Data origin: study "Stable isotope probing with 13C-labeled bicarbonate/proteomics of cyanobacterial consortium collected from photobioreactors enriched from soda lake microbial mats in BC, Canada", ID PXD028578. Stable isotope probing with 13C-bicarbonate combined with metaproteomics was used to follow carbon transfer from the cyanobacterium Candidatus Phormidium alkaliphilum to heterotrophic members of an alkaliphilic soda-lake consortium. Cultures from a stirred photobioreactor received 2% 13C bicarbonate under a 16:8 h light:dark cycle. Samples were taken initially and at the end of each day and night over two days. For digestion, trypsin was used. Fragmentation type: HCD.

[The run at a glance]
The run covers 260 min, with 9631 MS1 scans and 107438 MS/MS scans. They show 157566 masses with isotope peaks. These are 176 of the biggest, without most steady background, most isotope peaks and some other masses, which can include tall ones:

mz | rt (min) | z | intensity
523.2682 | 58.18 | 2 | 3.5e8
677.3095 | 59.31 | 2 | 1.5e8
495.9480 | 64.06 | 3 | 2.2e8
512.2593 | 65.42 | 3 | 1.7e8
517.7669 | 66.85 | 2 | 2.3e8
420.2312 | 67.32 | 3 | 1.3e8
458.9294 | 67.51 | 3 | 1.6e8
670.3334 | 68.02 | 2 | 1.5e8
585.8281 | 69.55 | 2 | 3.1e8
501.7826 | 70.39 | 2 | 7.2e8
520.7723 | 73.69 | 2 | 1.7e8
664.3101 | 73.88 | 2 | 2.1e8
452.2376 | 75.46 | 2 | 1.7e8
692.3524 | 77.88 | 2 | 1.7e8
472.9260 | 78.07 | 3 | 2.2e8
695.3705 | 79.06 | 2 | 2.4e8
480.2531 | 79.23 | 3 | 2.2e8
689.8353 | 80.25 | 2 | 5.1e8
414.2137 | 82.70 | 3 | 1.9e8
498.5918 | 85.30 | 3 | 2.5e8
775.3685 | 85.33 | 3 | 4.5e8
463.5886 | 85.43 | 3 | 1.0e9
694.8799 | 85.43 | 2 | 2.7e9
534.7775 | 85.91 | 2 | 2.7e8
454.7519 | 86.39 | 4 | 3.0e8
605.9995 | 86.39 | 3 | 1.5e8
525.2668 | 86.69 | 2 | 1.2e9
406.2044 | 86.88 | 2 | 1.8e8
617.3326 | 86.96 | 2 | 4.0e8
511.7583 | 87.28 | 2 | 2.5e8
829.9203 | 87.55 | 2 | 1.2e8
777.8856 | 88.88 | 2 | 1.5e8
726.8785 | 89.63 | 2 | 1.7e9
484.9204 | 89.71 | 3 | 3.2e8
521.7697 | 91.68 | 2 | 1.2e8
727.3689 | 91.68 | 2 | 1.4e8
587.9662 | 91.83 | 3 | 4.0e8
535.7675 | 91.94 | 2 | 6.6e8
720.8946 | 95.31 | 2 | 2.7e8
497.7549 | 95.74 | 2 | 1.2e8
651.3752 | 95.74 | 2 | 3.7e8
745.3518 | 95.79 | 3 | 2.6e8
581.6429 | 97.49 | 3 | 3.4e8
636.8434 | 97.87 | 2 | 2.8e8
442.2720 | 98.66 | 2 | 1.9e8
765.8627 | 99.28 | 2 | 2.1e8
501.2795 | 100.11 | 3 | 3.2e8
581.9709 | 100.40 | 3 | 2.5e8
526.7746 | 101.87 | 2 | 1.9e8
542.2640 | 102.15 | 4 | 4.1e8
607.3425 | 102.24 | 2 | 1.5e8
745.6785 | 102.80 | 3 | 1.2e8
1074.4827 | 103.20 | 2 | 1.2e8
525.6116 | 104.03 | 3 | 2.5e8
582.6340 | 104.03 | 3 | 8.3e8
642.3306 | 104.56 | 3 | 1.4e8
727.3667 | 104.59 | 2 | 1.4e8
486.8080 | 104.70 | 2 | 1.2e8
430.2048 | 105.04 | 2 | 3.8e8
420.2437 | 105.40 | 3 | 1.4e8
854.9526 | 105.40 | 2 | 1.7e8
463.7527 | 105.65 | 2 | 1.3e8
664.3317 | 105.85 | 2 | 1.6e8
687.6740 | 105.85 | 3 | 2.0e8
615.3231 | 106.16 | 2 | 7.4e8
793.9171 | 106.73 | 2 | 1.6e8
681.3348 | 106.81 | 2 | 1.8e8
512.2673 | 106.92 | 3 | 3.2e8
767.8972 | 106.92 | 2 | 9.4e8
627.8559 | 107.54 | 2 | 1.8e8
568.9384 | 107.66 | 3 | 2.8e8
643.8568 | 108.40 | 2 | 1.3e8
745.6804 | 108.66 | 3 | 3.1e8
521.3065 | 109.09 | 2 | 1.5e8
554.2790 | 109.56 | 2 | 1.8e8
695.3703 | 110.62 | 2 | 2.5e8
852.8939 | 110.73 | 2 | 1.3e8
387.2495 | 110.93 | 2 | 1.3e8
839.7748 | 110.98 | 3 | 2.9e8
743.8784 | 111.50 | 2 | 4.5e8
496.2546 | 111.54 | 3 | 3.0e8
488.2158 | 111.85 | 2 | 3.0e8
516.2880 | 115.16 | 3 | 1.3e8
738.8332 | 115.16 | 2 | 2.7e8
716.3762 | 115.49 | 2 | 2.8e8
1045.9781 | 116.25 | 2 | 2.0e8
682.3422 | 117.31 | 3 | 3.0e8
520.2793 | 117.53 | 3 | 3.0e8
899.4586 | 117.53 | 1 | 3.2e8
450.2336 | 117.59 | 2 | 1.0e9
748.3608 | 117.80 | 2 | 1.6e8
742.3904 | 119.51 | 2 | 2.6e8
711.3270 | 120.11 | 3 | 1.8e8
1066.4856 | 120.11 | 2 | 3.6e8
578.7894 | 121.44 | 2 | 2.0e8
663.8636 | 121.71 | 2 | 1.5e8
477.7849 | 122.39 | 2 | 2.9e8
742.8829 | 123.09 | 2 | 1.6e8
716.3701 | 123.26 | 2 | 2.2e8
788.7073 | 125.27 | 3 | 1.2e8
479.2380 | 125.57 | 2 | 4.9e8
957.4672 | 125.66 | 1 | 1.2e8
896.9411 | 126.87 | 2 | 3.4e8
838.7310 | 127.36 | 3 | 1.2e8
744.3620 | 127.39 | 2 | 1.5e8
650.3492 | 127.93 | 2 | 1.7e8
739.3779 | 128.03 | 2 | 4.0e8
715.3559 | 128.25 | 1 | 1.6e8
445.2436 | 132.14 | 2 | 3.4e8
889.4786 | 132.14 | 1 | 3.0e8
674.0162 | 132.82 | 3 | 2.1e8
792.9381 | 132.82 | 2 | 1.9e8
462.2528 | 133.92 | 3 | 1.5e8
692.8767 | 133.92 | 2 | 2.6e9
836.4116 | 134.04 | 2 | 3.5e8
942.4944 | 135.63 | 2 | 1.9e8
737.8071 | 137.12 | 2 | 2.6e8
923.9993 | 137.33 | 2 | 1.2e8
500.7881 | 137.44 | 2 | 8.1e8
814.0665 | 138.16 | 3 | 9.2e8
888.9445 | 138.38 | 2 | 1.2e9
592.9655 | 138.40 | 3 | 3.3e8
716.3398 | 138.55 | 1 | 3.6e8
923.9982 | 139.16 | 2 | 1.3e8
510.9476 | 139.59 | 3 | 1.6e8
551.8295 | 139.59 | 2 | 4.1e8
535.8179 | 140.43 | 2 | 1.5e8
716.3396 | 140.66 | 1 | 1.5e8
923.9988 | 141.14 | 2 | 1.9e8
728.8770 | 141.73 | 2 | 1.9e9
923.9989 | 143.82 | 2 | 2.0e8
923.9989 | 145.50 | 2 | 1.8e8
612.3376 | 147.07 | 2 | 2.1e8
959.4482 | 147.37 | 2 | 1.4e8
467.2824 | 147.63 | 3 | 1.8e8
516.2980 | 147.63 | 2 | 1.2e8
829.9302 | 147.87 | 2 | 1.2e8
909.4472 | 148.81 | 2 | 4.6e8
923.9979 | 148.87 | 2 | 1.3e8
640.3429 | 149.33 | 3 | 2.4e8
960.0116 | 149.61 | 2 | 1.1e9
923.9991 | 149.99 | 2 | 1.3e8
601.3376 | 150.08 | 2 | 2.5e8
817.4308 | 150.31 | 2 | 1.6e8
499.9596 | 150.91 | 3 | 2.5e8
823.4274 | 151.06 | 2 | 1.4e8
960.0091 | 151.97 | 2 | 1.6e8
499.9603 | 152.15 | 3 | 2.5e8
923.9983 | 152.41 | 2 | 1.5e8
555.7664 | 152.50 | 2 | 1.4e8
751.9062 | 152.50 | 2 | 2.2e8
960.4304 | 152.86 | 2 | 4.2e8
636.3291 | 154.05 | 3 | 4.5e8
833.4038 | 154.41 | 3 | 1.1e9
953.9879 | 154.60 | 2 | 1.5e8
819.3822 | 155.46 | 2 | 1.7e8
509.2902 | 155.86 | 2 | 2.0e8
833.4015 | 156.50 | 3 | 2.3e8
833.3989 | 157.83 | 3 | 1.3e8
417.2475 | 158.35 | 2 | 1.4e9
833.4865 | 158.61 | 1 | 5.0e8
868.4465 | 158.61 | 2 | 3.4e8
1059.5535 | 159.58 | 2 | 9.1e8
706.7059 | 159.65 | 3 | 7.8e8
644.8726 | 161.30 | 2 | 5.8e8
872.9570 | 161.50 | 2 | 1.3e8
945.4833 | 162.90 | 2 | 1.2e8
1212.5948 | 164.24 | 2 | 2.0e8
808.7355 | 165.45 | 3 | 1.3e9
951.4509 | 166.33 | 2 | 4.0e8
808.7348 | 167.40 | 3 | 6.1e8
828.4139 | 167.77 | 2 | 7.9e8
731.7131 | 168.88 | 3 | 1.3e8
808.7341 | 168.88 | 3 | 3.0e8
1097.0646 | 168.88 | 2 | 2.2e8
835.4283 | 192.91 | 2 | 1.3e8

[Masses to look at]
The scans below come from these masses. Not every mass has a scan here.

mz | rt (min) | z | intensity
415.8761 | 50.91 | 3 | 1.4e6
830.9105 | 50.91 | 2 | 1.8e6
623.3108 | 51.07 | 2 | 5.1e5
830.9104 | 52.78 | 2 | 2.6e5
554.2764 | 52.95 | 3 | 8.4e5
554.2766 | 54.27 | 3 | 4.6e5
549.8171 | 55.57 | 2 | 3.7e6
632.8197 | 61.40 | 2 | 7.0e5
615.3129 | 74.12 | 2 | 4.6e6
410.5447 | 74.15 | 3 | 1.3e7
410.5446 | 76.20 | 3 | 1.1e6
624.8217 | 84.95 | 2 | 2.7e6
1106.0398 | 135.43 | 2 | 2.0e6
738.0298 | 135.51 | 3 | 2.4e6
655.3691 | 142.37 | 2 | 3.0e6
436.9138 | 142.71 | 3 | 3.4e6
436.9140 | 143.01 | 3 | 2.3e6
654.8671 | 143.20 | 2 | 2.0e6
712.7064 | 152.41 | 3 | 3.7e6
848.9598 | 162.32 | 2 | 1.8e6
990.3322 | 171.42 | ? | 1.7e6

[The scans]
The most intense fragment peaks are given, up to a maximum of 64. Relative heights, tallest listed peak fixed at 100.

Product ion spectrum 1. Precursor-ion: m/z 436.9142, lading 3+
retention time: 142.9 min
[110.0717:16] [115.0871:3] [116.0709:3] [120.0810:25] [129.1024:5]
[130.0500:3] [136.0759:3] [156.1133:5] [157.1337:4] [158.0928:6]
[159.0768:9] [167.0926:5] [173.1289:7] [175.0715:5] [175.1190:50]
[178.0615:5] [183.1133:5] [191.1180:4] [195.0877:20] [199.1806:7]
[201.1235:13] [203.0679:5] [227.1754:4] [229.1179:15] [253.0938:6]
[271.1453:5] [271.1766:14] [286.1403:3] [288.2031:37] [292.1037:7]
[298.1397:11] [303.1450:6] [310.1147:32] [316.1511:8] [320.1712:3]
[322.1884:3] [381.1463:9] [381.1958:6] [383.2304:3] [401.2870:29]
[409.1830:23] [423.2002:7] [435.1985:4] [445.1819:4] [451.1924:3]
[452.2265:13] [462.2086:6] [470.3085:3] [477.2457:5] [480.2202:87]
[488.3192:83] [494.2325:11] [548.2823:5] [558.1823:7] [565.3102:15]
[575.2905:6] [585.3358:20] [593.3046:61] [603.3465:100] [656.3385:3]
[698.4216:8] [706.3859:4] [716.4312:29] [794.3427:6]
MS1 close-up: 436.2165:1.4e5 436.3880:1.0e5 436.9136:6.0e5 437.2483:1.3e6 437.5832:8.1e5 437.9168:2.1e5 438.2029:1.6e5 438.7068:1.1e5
Best hit: GHDVAILDSLIR [99%]
Fragment ions: y1+ at 175.1190, y2+ at 288.2031, y3+ at 401.2870, y4+ at 488.3192, y5+ at 603.3465, y6+ at 716.4312, b2+ at 195.0877, b3+ at 310.1147, b4+ at 409.1830, b5+ at 480.2202, b6+ at 593.3046, b7+ at 706.3859, y1-NH3+ at 158.0928, y2-NH3+ at 271.1766, y4-H2O+ at 470.3085, y5-H2O+ at 585.3358, y6-H2O+ at 698.4216, b3-H2O+ at 292.1037, b5-H2O+ at 462.2086, b6-H2O+ at 575.2905, a2+ at 167.0926, a5+ at 452.2265, a6+ at 565.3102, internal-SL-CO at 173.1289, internal-DS-CO at 175.0715, internal-SL-H2O at 183.1133, internal-IL-CO at 199.1806, internal-SL at 201.1235, internal-DS at 203.0679, internal-IL at 227.1754, internal-LD at 229.1179, internal-HD at 253.0938, internal-DVA at 286.1403, internal-LDS-H2O at 298.1397, internal-LDS at 316.1511, internal-HDVA at 423.2002, H immonium at 110.0717

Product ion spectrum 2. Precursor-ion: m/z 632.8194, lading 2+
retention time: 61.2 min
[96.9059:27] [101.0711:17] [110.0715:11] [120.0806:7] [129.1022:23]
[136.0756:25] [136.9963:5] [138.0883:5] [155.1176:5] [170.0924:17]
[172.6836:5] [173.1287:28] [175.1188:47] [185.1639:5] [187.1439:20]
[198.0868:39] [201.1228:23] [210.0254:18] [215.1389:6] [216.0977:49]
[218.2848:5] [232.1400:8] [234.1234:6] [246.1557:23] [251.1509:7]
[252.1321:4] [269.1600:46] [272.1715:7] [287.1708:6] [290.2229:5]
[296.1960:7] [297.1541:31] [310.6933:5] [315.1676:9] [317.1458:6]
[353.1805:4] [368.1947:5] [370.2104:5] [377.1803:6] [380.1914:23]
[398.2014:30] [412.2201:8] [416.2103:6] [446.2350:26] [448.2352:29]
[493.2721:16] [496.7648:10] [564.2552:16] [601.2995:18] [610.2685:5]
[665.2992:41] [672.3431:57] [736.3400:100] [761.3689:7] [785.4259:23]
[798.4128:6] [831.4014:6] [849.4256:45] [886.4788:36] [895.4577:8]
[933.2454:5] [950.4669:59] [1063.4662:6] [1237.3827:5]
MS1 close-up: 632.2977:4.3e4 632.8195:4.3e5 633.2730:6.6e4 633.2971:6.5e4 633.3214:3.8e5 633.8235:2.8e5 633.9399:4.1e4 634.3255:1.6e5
Best hit: GGTVTIATNM(+15.99)AGR [99%]
Fragment ions: y1+ at 175.1188, y2+ at 232.1400, y5+ at 564.2552, y6+ at 665.2992, y7+ at 736.3400, y8+ at 849.4256, y9+ at 950.4669, b3+ at 216.0977, b4+ at 315.1676, b5+ at 416.2103, y7-CH4SO+ at 672.3431, y8-CH4SO+ at 785.4259, y9-CH4SO+ at 886.4788, b3-H2O+ at 198.0868, b4-H2O+ at 297.1541, b5-H2O+ at 398.2014, a4+ at 287.1708, internal-TV-CO at 173.1287, internal-TI-CO at 187.1439, internal-TV at 201.1228, internal-TI at 215.1389

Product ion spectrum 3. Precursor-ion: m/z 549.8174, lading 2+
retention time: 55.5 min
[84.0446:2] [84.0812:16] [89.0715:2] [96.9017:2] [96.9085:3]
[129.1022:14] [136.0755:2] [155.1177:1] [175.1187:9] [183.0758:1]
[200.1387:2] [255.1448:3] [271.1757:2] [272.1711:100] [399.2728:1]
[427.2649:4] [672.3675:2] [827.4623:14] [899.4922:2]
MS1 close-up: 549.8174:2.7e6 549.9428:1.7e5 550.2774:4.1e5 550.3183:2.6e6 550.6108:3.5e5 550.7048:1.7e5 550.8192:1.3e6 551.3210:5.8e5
Best hit: KAAGVTALDPR [99%]
Fragment ions: y1+ at 175.1187, y2+ at 272.1711, y6+ at 672.3675, y9+ at 899.4922, b2+ at 200.1387, b3+ at 271.1757, b5+ at 427.2649, b9+ at 827.4623, y2-NH3+ at 255.1448, a5+ at 399.2728, K-NH3 immonium at 84.0812

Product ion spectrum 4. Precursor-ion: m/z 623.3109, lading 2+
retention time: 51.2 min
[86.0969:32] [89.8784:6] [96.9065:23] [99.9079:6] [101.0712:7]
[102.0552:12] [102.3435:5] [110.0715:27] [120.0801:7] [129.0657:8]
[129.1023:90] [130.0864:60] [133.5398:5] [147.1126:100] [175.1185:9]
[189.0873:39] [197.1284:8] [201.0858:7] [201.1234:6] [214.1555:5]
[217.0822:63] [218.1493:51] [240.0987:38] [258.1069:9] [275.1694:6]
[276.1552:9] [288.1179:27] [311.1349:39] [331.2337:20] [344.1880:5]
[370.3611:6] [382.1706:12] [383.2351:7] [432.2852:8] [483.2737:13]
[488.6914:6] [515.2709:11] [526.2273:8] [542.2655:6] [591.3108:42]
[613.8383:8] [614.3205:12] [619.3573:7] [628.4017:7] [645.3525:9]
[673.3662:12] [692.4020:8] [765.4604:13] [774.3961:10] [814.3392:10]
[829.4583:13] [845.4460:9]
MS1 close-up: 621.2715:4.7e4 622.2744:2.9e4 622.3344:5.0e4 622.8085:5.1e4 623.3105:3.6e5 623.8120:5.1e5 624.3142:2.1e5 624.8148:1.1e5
Best hit: SEAEHM(+15.99)ITLAK [99%]
Fragment ions: y1+ at 147.1126, y2+ at 218.1493, y3+ at 331.2337, y4+ at 432.2852, y6+ at 692.4020, y7+ at 829.4583, y9++ at 515.2709, b2+ at 217.0822, b3+ at 288.1179, b7+ at 814.3392, y1-H2O+ at 129.1023, y1-NH3+ at 130.0864, y2-NH3+ at 201.1234, y6-CH4SO+ at 628.4017, y7-CH4SO+ at 765.4604, y9-CH4SO++ at 483.2737, a2+ at 189.0873, precursor-CH4SO++ at 591.3108, internal-EA at 201.0858, L/I immonium at 86.0969, E immonium at 102.0552, H immonium at 110.0715

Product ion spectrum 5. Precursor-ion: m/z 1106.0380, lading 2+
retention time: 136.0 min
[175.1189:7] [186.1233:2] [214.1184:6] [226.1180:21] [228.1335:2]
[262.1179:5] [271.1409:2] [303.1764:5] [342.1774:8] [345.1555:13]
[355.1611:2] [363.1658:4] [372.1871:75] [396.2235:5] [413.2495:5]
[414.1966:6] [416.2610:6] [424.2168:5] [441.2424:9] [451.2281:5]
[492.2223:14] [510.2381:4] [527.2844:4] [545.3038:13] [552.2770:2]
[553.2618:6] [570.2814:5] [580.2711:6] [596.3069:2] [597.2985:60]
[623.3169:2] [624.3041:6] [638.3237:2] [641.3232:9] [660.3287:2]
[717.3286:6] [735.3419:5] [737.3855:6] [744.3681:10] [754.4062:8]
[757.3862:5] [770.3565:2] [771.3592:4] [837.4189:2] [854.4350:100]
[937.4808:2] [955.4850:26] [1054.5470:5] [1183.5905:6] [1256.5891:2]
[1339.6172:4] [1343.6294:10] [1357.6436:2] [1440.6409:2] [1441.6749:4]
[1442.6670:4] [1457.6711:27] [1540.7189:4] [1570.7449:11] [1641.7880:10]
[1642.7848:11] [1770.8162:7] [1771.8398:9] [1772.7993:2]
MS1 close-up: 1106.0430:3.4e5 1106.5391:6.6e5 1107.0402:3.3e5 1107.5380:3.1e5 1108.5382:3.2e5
Best hit: AGVNVEAINC(+57.02)EVTPPDEIQR [99%]
Fragment ions: y1+ at 175.1189, y2+ at 303.1764, y3+ at 416.2610, y4+ at 545.3038, y5+ at 660.3287, y6+ at 757.3862, y7+ at 854.4350, y8+ at 955.4850, y9+ at 1054.5470, y10+ at 1183.5905, y11+ at 1343.6294, y12+ at 1457.6711, y13+ at 1570.7449, y14+ at 1641.7880, y15+ at 1770.8162, b3+ at 228.1335, b4+ at 342.1774, b5+ at 441.2424, b6+ at 570.2814, b7+ at 641.3232, b8+ at 754.4062, b12+ at 1256.5891, b13+ at 1357.6436, y4-H2O+ at 527.2844, y7-NH3+ at 837.4189, y8-H2O+ at 937.4808, y12-NH3+ at 1440.6409, b5-NH3+ at 424.2168, b6-H2O+ at 552.2770, b6-NH3+ at 553.2618, b7-H2O+ at 623.3169, b7-NH3+ at 624.3041, b8-NH3+ at 737.3855, b13-H2O+ at 1339.6172, a5+ at 413.2495, internal-VN-CO at 186.1233, internal-VN at 214.1184, internal-GVN at 271.1409, internal-NVEA at 414.1966, y14+ isotope at 1642.7848

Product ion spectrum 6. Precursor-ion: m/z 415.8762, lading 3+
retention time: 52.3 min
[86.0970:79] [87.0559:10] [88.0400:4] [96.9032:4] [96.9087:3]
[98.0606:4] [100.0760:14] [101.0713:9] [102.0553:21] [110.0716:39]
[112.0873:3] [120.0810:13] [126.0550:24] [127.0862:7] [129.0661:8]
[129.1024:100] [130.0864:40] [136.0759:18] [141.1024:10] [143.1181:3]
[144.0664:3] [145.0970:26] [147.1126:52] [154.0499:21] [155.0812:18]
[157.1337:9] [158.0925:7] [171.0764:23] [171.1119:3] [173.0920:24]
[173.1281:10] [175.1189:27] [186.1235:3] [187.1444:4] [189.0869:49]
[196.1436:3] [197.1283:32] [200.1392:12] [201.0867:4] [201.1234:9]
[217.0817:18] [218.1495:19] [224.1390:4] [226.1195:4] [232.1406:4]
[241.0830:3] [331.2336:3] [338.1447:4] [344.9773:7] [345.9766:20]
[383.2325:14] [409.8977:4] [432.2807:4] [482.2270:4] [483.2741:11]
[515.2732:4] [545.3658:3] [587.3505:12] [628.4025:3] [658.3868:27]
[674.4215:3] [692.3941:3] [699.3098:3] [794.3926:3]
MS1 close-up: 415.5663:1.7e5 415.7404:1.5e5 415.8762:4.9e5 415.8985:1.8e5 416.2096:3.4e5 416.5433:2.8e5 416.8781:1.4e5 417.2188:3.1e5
The same neutral mass as scan 4, in a different charge state. The peaks in common include that scan's b2+, y1+, y2+, y3+, y4+, y6+ and y9++.
Best hit: SEAEHM(+15.99)ITLAK [99%]
Fragment ions: y1+ at 147.1126, y2+ at 218.1495, y3+ at 331.2336, y4+ at 432.2807, y5+ at 545.3658, y6+ at 692.3941, y9++ at 515.2732, b2+ at 217.0817, y1-H2O+ at 129.1024, y1-NH3+ at 130.0864, y2-H2O+ at 200.1392, y2-NH3+ at 201.1234, y6-CH4SO+ at 628.4025, y9-CH4SO++ at 483.2741, a2+ at 189.0869, internal-AEH at 338.1447, L/I immonium at 86.0970, E immonium at 102.0553, H immonium at 110.0716

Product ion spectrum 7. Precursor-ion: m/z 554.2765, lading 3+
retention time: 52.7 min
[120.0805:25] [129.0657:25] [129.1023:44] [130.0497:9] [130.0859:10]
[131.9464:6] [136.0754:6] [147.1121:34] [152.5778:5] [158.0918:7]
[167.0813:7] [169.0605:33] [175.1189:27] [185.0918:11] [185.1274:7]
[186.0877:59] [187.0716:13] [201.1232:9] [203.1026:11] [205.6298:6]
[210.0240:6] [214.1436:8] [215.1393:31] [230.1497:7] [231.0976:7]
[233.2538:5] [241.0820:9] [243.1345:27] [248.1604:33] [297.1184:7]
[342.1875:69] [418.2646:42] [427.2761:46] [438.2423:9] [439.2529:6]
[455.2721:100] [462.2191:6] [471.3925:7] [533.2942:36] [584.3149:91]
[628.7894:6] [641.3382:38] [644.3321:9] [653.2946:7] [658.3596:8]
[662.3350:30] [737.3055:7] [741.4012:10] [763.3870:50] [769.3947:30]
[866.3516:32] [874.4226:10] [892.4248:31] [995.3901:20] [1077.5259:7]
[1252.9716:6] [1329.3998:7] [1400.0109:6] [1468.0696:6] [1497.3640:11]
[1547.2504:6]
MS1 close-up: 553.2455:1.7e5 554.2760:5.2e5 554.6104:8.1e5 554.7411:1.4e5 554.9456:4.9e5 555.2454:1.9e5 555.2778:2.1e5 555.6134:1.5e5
Best hit: not identified

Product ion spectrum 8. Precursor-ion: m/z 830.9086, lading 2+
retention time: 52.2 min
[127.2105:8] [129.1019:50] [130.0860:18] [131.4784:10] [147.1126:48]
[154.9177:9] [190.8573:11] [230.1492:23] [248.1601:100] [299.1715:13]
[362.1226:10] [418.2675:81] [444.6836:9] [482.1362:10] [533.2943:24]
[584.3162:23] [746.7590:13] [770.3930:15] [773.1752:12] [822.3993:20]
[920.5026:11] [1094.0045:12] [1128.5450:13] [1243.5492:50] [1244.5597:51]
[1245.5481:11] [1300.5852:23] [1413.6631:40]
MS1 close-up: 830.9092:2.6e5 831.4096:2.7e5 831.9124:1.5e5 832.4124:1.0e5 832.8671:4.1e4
Best hit: RGQIEGQETD(+14.02)DGLTK [30%]; alternatively RGQIEGQE(+14.02)TDDGLTK [10%]
Fragment ions, assuming the first: y1+ at 147.1126, y2+ at 248.1601, y4+ at 418.2675, y5+ at 533.2943, b5+ at 584.3162, b10+ at 1128.5450, b11+ at 1243.5492, b12+ at 1300.5852, b13+ at 1413.6631, y1-H2O+ at 129.1019, y1-NH3+ at 130.0860, y2-H2O+ at 230.1492, precursor-NH3++ at 822.3993, internal-GQI at 299.1715, b11+ isotope at 1244.5597

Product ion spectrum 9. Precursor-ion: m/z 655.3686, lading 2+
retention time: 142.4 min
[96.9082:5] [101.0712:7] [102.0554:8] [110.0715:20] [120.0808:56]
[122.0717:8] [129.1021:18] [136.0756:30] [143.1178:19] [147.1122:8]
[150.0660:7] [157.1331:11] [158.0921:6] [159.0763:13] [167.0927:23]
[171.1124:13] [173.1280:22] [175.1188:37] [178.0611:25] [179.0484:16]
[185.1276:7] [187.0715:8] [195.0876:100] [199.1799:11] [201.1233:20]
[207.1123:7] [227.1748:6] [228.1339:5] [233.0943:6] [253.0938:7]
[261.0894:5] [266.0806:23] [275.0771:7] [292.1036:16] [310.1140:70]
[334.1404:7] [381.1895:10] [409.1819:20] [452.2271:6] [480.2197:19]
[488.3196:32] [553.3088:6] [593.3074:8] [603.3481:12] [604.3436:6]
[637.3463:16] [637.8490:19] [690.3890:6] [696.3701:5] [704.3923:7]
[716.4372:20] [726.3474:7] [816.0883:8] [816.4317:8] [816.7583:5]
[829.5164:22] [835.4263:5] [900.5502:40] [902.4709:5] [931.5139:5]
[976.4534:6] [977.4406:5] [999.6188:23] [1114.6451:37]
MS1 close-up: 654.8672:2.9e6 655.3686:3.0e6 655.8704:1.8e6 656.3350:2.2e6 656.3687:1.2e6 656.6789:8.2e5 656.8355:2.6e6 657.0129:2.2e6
Best hit: GHDVAILDSLIR as its M+1 isotope [99%]
Fragment ions: y1+ at 175.1188, y4+ at 488.3196, y5+ at 603.3481, y7+ at 829.5164, y8+ at 900.5502, y9+ at 999.6188, y10+ at 1114.6451, b2+ at 195.0876, b3+ at 310.1140, b4+ at 409.1819, b5+ at 480.2197, b6+ at 593.3074, y1-NH3+ at 158.0921, b3-H2O+ at 292.1036, a2+ at 167.0927, a4+ at 381.1895, a5+ at 452.2271, internal-VA-CO at 143.1178, internal-AI-CO at 157.1331, internal-VA at 171.1124, internal-SL-CO at 173.1280, internal-AI at 185.1276, internal-IL-CO at 199.1799, internal-SL at 201.1233, internal-IL at 227.1748, internal-HD at 253.0938, H immonium at 110.0715

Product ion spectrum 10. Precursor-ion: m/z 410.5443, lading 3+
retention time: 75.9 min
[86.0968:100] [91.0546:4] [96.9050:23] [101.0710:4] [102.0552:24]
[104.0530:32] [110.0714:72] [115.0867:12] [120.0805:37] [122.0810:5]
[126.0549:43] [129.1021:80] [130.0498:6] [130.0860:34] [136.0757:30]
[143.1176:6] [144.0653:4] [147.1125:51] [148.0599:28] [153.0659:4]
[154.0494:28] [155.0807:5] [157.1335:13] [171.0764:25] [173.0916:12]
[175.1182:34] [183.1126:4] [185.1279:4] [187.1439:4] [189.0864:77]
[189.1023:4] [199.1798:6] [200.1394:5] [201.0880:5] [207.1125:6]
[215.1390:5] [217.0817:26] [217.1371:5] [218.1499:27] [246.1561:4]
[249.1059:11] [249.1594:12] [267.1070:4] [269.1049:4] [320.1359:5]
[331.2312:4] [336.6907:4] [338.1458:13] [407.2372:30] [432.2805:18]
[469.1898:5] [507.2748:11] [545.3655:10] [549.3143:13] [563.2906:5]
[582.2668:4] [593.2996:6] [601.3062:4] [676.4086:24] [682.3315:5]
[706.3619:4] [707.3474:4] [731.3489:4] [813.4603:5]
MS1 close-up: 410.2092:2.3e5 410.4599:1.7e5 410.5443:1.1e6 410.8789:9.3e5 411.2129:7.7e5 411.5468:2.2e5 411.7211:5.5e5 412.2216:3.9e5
Against scan 6, the neutral mass is about 16.00 Da lighter. Shared peaks include that scan's b2+, y1+, y2+, y3+, y4+ and y5+. Shifted by that mass, divided by the ion's charge: scan 6's y6+ to 676.4086, y9++ to 507.2748.
Best hit: SEAEHMITLAK [99%]
Fragment ions: y1+ at 147.1125, y2+ at 218.1499, y3+ at 331.2312, y4+ at 432.2805, y5+ at 545.3655, y6+ at 676.4086, y7+ at 813.4603, y7++ at 407.2372, y9++ at 507.2748, b2+ at 217.0817, y1-H2O+ at 129.1021, y1-NH3+ at 130.0860, y2-H2O+ at 200.1394, a2+ at 189.0864, internal-LA-CO at 157.1335, internal-EA-CO at 173.0916, internal-LA at 185.1279, internal-IT-CO at 187.1439, internal-EA at 201.0880, internal-IT at 215.1390, internal-EH at 267.1070, internal-HM at 269.1049, internal-AEH-H2O at 320.1359, internal-AEH at 338.1458, L/I immonium at 86.0968, E immonium at 102.0552, M immonium at 104.0530, H immonium at 110.0714

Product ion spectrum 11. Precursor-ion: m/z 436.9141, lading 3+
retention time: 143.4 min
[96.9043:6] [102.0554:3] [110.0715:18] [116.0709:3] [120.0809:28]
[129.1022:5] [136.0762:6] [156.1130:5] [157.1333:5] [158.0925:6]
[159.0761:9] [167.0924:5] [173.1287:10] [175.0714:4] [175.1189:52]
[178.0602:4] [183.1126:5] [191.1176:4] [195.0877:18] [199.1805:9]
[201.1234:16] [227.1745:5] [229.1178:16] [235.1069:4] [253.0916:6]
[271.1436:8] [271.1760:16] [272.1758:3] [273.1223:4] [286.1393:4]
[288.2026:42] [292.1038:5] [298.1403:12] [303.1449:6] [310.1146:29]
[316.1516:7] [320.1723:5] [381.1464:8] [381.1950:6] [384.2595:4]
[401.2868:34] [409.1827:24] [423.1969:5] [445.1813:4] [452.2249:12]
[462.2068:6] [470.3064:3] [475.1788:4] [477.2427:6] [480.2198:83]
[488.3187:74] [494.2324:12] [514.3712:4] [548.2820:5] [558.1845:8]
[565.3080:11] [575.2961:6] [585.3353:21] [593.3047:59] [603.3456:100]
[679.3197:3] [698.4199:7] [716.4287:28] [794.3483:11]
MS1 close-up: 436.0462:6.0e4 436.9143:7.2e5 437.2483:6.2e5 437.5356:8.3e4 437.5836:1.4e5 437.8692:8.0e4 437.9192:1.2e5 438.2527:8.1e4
Same precursor as scan 1. Shared peaks include that scan's b5+, b6+, y1+, y2+, y3+, y4+, y5+ and y6+.
Best hit: GHDVAILDSLIR [99%]
Fragment ions: y1+ at 175.1189, y2+ at 288.2026, y3+ at 401.2868, y4+ at 488.3187, y5+ at 603.3456, y6+ at 716.4287, b2+ at 195.0877, b3+ at 310.1146, b4+ at 409.1827, b5+ at 480.2198, b6+ at 593.3047, y1-NH3+ at 158.0925, y2-NH3+ at 271.1760, y3-NH3+ at 384.2595, y4-H2O+ at 470.3064, y5-H2O+ at 585.3353, y6-H2O+ at 698.4199, b3-H2O+ at 292.1038, b5-H2O+ at 462.2068, b6-H2O+ at 575.2961, a2+ at 167.0924, a5+ at 452.2249, a6+ at 565.3080, internal-SL-CO at 173.1287, internal-SL-H2O at 183.1126, internal-IL-CO at 199.1805, internal-SL at 201.1234, internal-IL at 227.1745, internal-LD at 229.1178, internal-HD at 253.0916, internal-DVA at 286.1393, internal-LDS-H2O at 298.1403, internal-LDS at 316.1516, internal-HDVA at 423.1969, H immonium at 110.0715

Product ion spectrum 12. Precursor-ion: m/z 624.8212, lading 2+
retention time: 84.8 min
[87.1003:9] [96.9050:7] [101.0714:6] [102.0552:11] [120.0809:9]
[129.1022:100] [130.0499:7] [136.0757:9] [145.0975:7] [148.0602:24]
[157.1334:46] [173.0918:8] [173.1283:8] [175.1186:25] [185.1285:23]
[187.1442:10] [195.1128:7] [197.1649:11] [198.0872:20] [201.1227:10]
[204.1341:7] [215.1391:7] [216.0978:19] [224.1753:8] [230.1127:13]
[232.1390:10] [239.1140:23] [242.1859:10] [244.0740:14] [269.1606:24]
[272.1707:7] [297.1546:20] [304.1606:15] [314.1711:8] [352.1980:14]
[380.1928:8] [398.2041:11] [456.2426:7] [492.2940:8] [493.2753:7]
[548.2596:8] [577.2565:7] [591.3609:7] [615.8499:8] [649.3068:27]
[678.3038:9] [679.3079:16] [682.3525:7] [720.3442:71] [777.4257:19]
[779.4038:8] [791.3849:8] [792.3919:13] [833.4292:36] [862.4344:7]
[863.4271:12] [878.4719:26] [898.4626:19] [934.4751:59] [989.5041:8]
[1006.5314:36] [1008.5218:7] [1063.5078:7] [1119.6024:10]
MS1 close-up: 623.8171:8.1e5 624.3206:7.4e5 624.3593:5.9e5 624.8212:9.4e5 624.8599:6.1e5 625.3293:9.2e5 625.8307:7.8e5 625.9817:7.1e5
Compared with scan 2, the neutral mass is about 16.00 Da lighter. Shared peaks include that scan's b3+, y1+ and y2+. Moved by the same mass: scan 2's y5+ to 548.2596, y6+ to 649.3068, y7+ to 720.3442, y8+ to 833.4292, y9+ to 934.4751.
Best hit: GGTVTIATNMAGR [99%]
Fragment ions: y1+ at 175.1186, y2+ at 232.1390, y5+ at 548.2596, y6+ at 649.3068, y7+ at 720.3442, y8+ at 833.4292, y9+ at 934.4751, b3+ at 216.0978, b3-H2O+ at 198.0872, b4-H2O+ at 297.1546, b5-H2O+ at 398.2041

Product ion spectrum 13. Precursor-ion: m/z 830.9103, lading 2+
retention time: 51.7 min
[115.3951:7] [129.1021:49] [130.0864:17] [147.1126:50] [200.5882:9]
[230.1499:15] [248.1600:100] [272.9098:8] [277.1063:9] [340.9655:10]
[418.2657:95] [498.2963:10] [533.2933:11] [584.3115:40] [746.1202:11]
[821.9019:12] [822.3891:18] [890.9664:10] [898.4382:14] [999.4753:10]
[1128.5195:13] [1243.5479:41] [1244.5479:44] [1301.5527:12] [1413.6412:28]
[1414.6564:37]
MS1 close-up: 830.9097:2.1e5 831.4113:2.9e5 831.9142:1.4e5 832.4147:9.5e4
Best hit: no reliable match

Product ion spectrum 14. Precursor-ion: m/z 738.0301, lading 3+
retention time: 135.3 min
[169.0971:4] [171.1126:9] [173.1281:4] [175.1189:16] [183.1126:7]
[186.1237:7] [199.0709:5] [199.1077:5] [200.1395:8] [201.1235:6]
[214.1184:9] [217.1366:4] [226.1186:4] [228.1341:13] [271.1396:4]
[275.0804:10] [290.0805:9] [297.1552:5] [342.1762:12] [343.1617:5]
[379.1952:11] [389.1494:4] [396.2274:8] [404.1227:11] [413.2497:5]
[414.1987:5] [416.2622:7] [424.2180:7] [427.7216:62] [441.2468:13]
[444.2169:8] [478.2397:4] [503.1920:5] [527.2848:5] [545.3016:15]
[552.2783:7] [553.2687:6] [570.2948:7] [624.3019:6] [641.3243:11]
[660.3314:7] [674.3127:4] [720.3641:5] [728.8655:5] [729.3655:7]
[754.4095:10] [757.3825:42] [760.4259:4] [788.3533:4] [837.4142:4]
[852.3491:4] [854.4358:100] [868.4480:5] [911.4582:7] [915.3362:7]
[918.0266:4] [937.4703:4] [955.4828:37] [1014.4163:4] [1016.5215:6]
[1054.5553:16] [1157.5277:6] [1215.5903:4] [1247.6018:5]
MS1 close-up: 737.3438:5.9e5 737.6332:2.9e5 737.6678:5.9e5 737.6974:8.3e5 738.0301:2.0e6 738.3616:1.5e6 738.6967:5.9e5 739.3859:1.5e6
Best hit: AGVNVEAINC(+57.02)EVTPPDEIQR as its M+1 isotope [99%]
Fragment ions: y1+ at 175.1189, y3+ at 416.2622, y4+ at 545.3016, y5+ at 660.3314, y6+ at 757.3825, y6++ at 379.1952, y7+ at 854.4358, y7++ at 427.7216, y8+ at 955.4828, y9+ at 1054.5553, b3+ at 228.1341, b4+ at 342.1762, b5+ at 441.2468, b7+ at 641.3243, b8+ at 754.4095, b9+ at 868.4480, b11+ at 1157.5277, y7-NH3+ at 837.4142, y8-H2O+ at 937.4703, b5-NH3+ at 424.2180, b6-H2O+ at 552.2783, b7-NH3+ at 624.3019, a3+ at 200.1395, a5+ at 413.2497, internal-TP-CO at 171.1126, internal-VT-CO at 173.1281, internal-VT-H2O at 183.1126, internal-VN-CO at 186.1237, internal-TP at 199.1077, internal-VT at 201.1235, internal-VN at 214.1184, internal-GVN at 271.1396, internal-NC(+57.02) at 275.0804, internal-C(+57.02)E at 290.0805, internal-NVE at 343.1617, internal-C(+57.02)EV at 389.1494, internal-NC(+57.02)E at 404.1227, internal-NVEA at 414.1987, internal-NC(+57.02)EV at 503.1920

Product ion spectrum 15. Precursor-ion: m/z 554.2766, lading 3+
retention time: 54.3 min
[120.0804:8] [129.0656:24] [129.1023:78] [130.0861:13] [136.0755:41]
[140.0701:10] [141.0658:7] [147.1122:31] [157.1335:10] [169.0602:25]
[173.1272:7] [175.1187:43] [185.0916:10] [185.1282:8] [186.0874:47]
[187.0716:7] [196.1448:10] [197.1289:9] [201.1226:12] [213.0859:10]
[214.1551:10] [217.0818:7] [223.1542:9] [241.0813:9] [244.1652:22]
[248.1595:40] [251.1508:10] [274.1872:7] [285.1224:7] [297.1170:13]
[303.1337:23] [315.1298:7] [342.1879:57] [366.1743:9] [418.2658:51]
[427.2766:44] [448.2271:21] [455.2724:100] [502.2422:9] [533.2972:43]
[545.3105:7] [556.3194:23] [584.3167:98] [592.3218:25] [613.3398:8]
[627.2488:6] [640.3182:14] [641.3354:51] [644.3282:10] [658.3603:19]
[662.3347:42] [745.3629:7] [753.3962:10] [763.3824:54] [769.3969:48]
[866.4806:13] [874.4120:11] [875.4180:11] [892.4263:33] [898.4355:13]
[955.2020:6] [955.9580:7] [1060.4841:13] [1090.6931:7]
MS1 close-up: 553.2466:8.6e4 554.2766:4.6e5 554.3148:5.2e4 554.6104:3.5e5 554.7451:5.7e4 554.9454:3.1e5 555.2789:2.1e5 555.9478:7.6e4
Best hit: none found

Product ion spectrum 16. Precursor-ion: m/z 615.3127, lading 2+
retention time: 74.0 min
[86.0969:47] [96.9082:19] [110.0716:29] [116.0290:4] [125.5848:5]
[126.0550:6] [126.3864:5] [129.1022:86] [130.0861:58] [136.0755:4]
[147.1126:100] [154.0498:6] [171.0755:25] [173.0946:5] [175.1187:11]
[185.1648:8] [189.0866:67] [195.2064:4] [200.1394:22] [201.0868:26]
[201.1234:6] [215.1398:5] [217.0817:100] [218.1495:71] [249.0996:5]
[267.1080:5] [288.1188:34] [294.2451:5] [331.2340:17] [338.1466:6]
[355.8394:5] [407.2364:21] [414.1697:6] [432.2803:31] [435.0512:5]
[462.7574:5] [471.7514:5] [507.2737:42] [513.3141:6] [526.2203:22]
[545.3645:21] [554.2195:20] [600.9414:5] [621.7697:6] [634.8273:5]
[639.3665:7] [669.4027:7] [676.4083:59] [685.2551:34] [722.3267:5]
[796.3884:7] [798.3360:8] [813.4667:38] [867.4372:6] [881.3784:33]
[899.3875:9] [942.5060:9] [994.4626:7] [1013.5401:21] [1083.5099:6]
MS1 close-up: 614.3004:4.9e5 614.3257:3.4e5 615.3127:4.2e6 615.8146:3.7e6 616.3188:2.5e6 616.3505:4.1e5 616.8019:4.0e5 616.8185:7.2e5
Same neutral mass as scan 10, in a different charge state, but 2 min earlier. The peaks in common include scan 10's y2+, y3+, y4+, y5+, y6+, y7+, y7++ and y9++.
Best hit: SEAEHMITLAK [99%]
Fragment ions: y1+ at 147.1126, y2+ at 218.1495, y3+ at 331.2340, y4+ at 432.2803, y5+ at 545.3645, y6+ at 676.4083, y7+ at 813.4667, y7++ at 407.2364, y8+ at 942.5060, y8++ at 471.7514, y9+ at 1013.5401, y9++ at 507.2737, b2+ at 217.0817, b3+ at 288.1188, b5+ at 554.2195, b6+ at 685.2551, b7+ at 798.3360, b8+ at 899.3875, b10+ at 1083.5099, y1-H2O+ at 129.1022, y1-NH3+ at 130.0861, y2-H2O+ at 200.1394, y2-NH3+ at 201.1234, y8-H2O++ at 462.7574, b8-H2O+ at 881.3784, b9-H2O+ at 994.4626, a2+ at 189.0866, internal-EA at 201.0868, internal-IT at 215.1398, internal-EH-H2O at 249.0996, internal-EH at 267.1080, internal-AEH at 338.1466, L/I immonium at 86.0969, H immonium at 110.0716

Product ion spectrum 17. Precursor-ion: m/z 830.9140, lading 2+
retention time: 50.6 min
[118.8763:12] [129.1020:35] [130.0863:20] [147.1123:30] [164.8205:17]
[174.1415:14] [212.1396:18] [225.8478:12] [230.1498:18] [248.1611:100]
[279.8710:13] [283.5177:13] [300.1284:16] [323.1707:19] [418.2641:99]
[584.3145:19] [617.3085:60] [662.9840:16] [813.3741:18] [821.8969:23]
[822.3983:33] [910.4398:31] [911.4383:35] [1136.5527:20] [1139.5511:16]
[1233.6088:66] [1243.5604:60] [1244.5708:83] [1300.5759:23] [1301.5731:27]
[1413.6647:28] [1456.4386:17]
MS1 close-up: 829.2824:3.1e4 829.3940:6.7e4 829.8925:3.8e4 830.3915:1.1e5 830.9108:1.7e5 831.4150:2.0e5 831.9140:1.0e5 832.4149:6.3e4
Best hit: RGQIEGQETD(+14.02)DGLTK [15%]; alternatively RGQIEGQETDD(+14.02)GLTK [15%]; alternatively RGQIEGQE(+14.02)TDDGLTK [5%]
Fragment ions, assuming the first: y1+ at 147.1123, y2+ at 248.1611, y4+ at 418.2641, b5+ at 584.3145, b11+ at 1243.5604, b12+ at 1300.5759, b13+ at 1413.6647, y1-H2O+ at 129.1020, y1-NH3+ at 130.0863, y2-H2O+ at 230.1498, precursor-H2O++ at 821.8969, precursor-NH3++ at 822.3983, b11+ isotope at 1244.5708, b12+ isotope at 1301.5731

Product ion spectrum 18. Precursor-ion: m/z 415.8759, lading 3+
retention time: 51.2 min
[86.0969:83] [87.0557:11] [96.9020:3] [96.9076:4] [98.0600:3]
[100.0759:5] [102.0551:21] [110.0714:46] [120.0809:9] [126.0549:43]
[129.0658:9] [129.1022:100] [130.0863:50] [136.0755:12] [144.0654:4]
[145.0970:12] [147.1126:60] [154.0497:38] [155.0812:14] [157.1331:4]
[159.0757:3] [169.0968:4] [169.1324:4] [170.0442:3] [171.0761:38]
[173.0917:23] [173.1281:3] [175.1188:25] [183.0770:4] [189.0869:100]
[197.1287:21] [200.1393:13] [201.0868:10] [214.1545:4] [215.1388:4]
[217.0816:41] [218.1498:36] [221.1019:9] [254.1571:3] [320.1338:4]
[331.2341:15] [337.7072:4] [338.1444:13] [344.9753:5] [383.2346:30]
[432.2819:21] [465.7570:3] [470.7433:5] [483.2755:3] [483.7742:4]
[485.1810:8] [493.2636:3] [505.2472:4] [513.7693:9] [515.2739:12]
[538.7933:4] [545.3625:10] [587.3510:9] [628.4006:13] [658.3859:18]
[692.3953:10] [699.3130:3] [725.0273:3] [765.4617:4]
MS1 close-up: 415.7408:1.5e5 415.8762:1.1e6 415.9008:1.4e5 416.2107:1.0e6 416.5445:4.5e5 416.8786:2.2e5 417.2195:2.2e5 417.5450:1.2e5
The same precursor as scan 6. The peaks in common include that scan's b2+, y1+, y2+, y3+, y4+, y5+, y6+ and y9++.
Best hit: SEAEHM(+15.99)ITLAK [99%]
Fragment ions: y1+ at 147.1126, y2+ at 218.1498, y3+ at 331.2341, y4+ at 432.2819, y5+ at 545.3625, y6+ at 692.3953, y9++ at 515.2739, b2+ at 217.0816, y1-H2O+ at 129.1022, y1-NH3+ at 130.0863, y2-H2O+ at 200.1393, y6-CH4SO+ at 628.4006, y7-CH4SO+ at 765.4617, y9-CH4SO++ at 483.2755, a2+ at 189.0869, internal-EA-CO at 173.0917, internal-EA-H2O at 183.0770, internal-IT-H2O at 197.1287, internal-EA at 201.0868, internal-IT at 215.1388, internal-AEH-H2O at 320.1338, internal-AEH at 338.1444, internal-AEHM(+15.99) at 485.1810, L/I immonium at 86.0969, E immonium at 102.0551, H immonium at 110.0714

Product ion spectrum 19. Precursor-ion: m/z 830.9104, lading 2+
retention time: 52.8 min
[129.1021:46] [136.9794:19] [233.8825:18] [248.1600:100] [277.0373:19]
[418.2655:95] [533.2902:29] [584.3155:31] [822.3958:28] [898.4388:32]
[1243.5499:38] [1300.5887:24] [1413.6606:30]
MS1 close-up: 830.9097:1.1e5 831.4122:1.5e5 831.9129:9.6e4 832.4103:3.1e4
Best hit: no confident match

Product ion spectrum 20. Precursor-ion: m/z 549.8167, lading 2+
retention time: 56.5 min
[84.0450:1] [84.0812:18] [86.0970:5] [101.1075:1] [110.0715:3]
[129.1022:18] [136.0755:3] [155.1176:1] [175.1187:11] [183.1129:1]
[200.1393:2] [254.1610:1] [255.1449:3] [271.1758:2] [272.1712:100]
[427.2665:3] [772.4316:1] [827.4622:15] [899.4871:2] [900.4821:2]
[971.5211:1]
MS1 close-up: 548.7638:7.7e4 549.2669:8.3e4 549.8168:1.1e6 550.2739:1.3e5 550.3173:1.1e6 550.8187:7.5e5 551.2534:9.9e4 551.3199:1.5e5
Same precursor as scan 3. Shared peaks include that scan's b2+, b3+, b5+, b9+, y1+, y2+ and y9+.
Best hit: KAAGVTALDPR [99%]
Fragment ions: y1+ at 175.1187, y2+ at 272.1712, y9+ at 899.4871, b2+ at 200.1393, b3+ at 271.1758, b5+ at 427.2665, b9+ at 827.4622, y2-H2O+ at 254.1610, y2-NH3+ at 255.1449, b2-NH3+ at 183.1129, a1+ at 101.1075, K-NH3 immonium at 84.0812, L/I immonium at 86.0970

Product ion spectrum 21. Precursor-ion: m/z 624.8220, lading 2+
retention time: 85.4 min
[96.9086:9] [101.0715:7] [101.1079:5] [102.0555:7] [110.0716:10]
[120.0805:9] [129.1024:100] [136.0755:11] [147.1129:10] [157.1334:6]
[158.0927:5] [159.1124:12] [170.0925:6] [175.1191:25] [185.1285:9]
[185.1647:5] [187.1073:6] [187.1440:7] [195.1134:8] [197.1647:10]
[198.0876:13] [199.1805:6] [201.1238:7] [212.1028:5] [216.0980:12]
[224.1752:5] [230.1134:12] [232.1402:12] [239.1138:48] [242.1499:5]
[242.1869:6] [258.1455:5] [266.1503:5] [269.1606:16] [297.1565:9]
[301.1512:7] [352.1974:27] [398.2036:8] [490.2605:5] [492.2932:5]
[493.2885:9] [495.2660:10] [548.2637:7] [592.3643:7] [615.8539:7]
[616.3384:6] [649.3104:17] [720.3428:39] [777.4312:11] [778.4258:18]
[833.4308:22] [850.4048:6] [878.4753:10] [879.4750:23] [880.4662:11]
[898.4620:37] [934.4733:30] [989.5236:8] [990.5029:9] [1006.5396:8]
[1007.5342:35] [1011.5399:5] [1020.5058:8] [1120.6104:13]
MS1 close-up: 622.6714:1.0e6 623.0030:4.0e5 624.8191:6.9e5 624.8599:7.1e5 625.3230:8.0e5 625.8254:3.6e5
Same precursor as scan 12. Recurring here: that scan's b3+, y1+, y2+, y5+, y6+, y7+, y8+ and y9+.
Best hit: GGTVTIATNMAGR [99%]
Fragment ions: y1+ at 175.1191, y2+ at 232.1402, y5+ at 548.2637, y6+ at 649.3104, y7+ at 720.3428, y8+ at 833.4308, y9+ at 934.4733, b3+ at 216.0980, y1-NH3+ at 158.0927, b3-H2O+ at 198.0876, b4-H2O+ at 297.1565, b5-H2O+ at 398.2036, internal-GTV at 258.1455

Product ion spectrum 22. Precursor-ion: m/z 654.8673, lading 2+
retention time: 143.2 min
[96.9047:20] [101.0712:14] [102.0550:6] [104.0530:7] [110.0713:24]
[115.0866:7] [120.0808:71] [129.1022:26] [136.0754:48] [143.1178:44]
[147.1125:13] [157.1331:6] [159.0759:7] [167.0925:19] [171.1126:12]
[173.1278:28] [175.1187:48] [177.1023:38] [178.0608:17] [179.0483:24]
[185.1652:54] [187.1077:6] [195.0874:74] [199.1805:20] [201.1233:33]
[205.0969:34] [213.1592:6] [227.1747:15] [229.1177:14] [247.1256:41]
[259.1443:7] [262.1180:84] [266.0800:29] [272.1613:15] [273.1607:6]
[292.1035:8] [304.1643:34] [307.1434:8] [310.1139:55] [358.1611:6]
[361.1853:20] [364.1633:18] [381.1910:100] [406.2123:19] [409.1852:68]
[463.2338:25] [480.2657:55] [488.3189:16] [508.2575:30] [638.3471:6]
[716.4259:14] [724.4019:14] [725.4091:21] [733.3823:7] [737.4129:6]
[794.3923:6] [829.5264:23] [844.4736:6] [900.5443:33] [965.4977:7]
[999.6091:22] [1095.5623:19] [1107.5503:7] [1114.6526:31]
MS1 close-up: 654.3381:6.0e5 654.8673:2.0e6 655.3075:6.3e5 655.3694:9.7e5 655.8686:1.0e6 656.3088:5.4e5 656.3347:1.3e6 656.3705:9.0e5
The same neutral mass as scan 11, in a different charge state and at about the same time. Shared peaks include scan 11's b2+, b3+, b4+, y1+, y4+ and y6+.
Best hit: GHDVAILDSLIR [99%]
Fragment ions: y1+ at 175.1187, y4+ at 488.3189, y6+ at 716.4259, y7+ at 829.5264, y8+ at 900.5443, y9+ at 999.6091, y10+ at 1114.6526, b2+ at 195.0874, b3+ at 310.1139, b4+ at 409.1852, b3-H2O+ at 292.1035, a2+ at 167.0925, H immonium at 110.0713

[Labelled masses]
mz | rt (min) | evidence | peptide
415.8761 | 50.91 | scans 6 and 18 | SEAEHM(+15.99)ITLAK
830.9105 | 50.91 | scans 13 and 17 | RGQIEGQETD(+14.02)DGLTK (only a guess)
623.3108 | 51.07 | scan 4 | SEAEHM(+15.99)ITLAK
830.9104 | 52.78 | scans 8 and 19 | RGQIEGQETD(+14.02)DGLTK (only a guess)
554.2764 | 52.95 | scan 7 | unlabelled
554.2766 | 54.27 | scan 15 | unlabelled
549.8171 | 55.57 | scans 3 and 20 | KAAGVTALDPR
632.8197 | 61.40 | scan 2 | GGTVTIATNM(+15.99)AGR
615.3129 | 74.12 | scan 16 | SEAEHMITLAK
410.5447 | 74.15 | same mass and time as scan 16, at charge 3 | SEAEHMITLAK
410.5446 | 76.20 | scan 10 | SEAEHMITLAK
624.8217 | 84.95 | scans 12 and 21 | GGTVTIATNMAGR
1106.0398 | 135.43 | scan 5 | AGVNVEAINC(+57.02)EVTPPDEIQR
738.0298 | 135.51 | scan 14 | AGVNVEAINC(+57.02)EVTPPDEIQR as its M+1 isotope
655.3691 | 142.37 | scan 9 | GHDVAILDSLIR as its M+1 isotope
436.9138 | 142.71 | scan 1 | GHDVAILDSLIR
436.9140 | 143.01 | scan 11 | GHDVAILDSLIR
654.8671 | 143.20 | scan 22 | GHDVAILDSLIR
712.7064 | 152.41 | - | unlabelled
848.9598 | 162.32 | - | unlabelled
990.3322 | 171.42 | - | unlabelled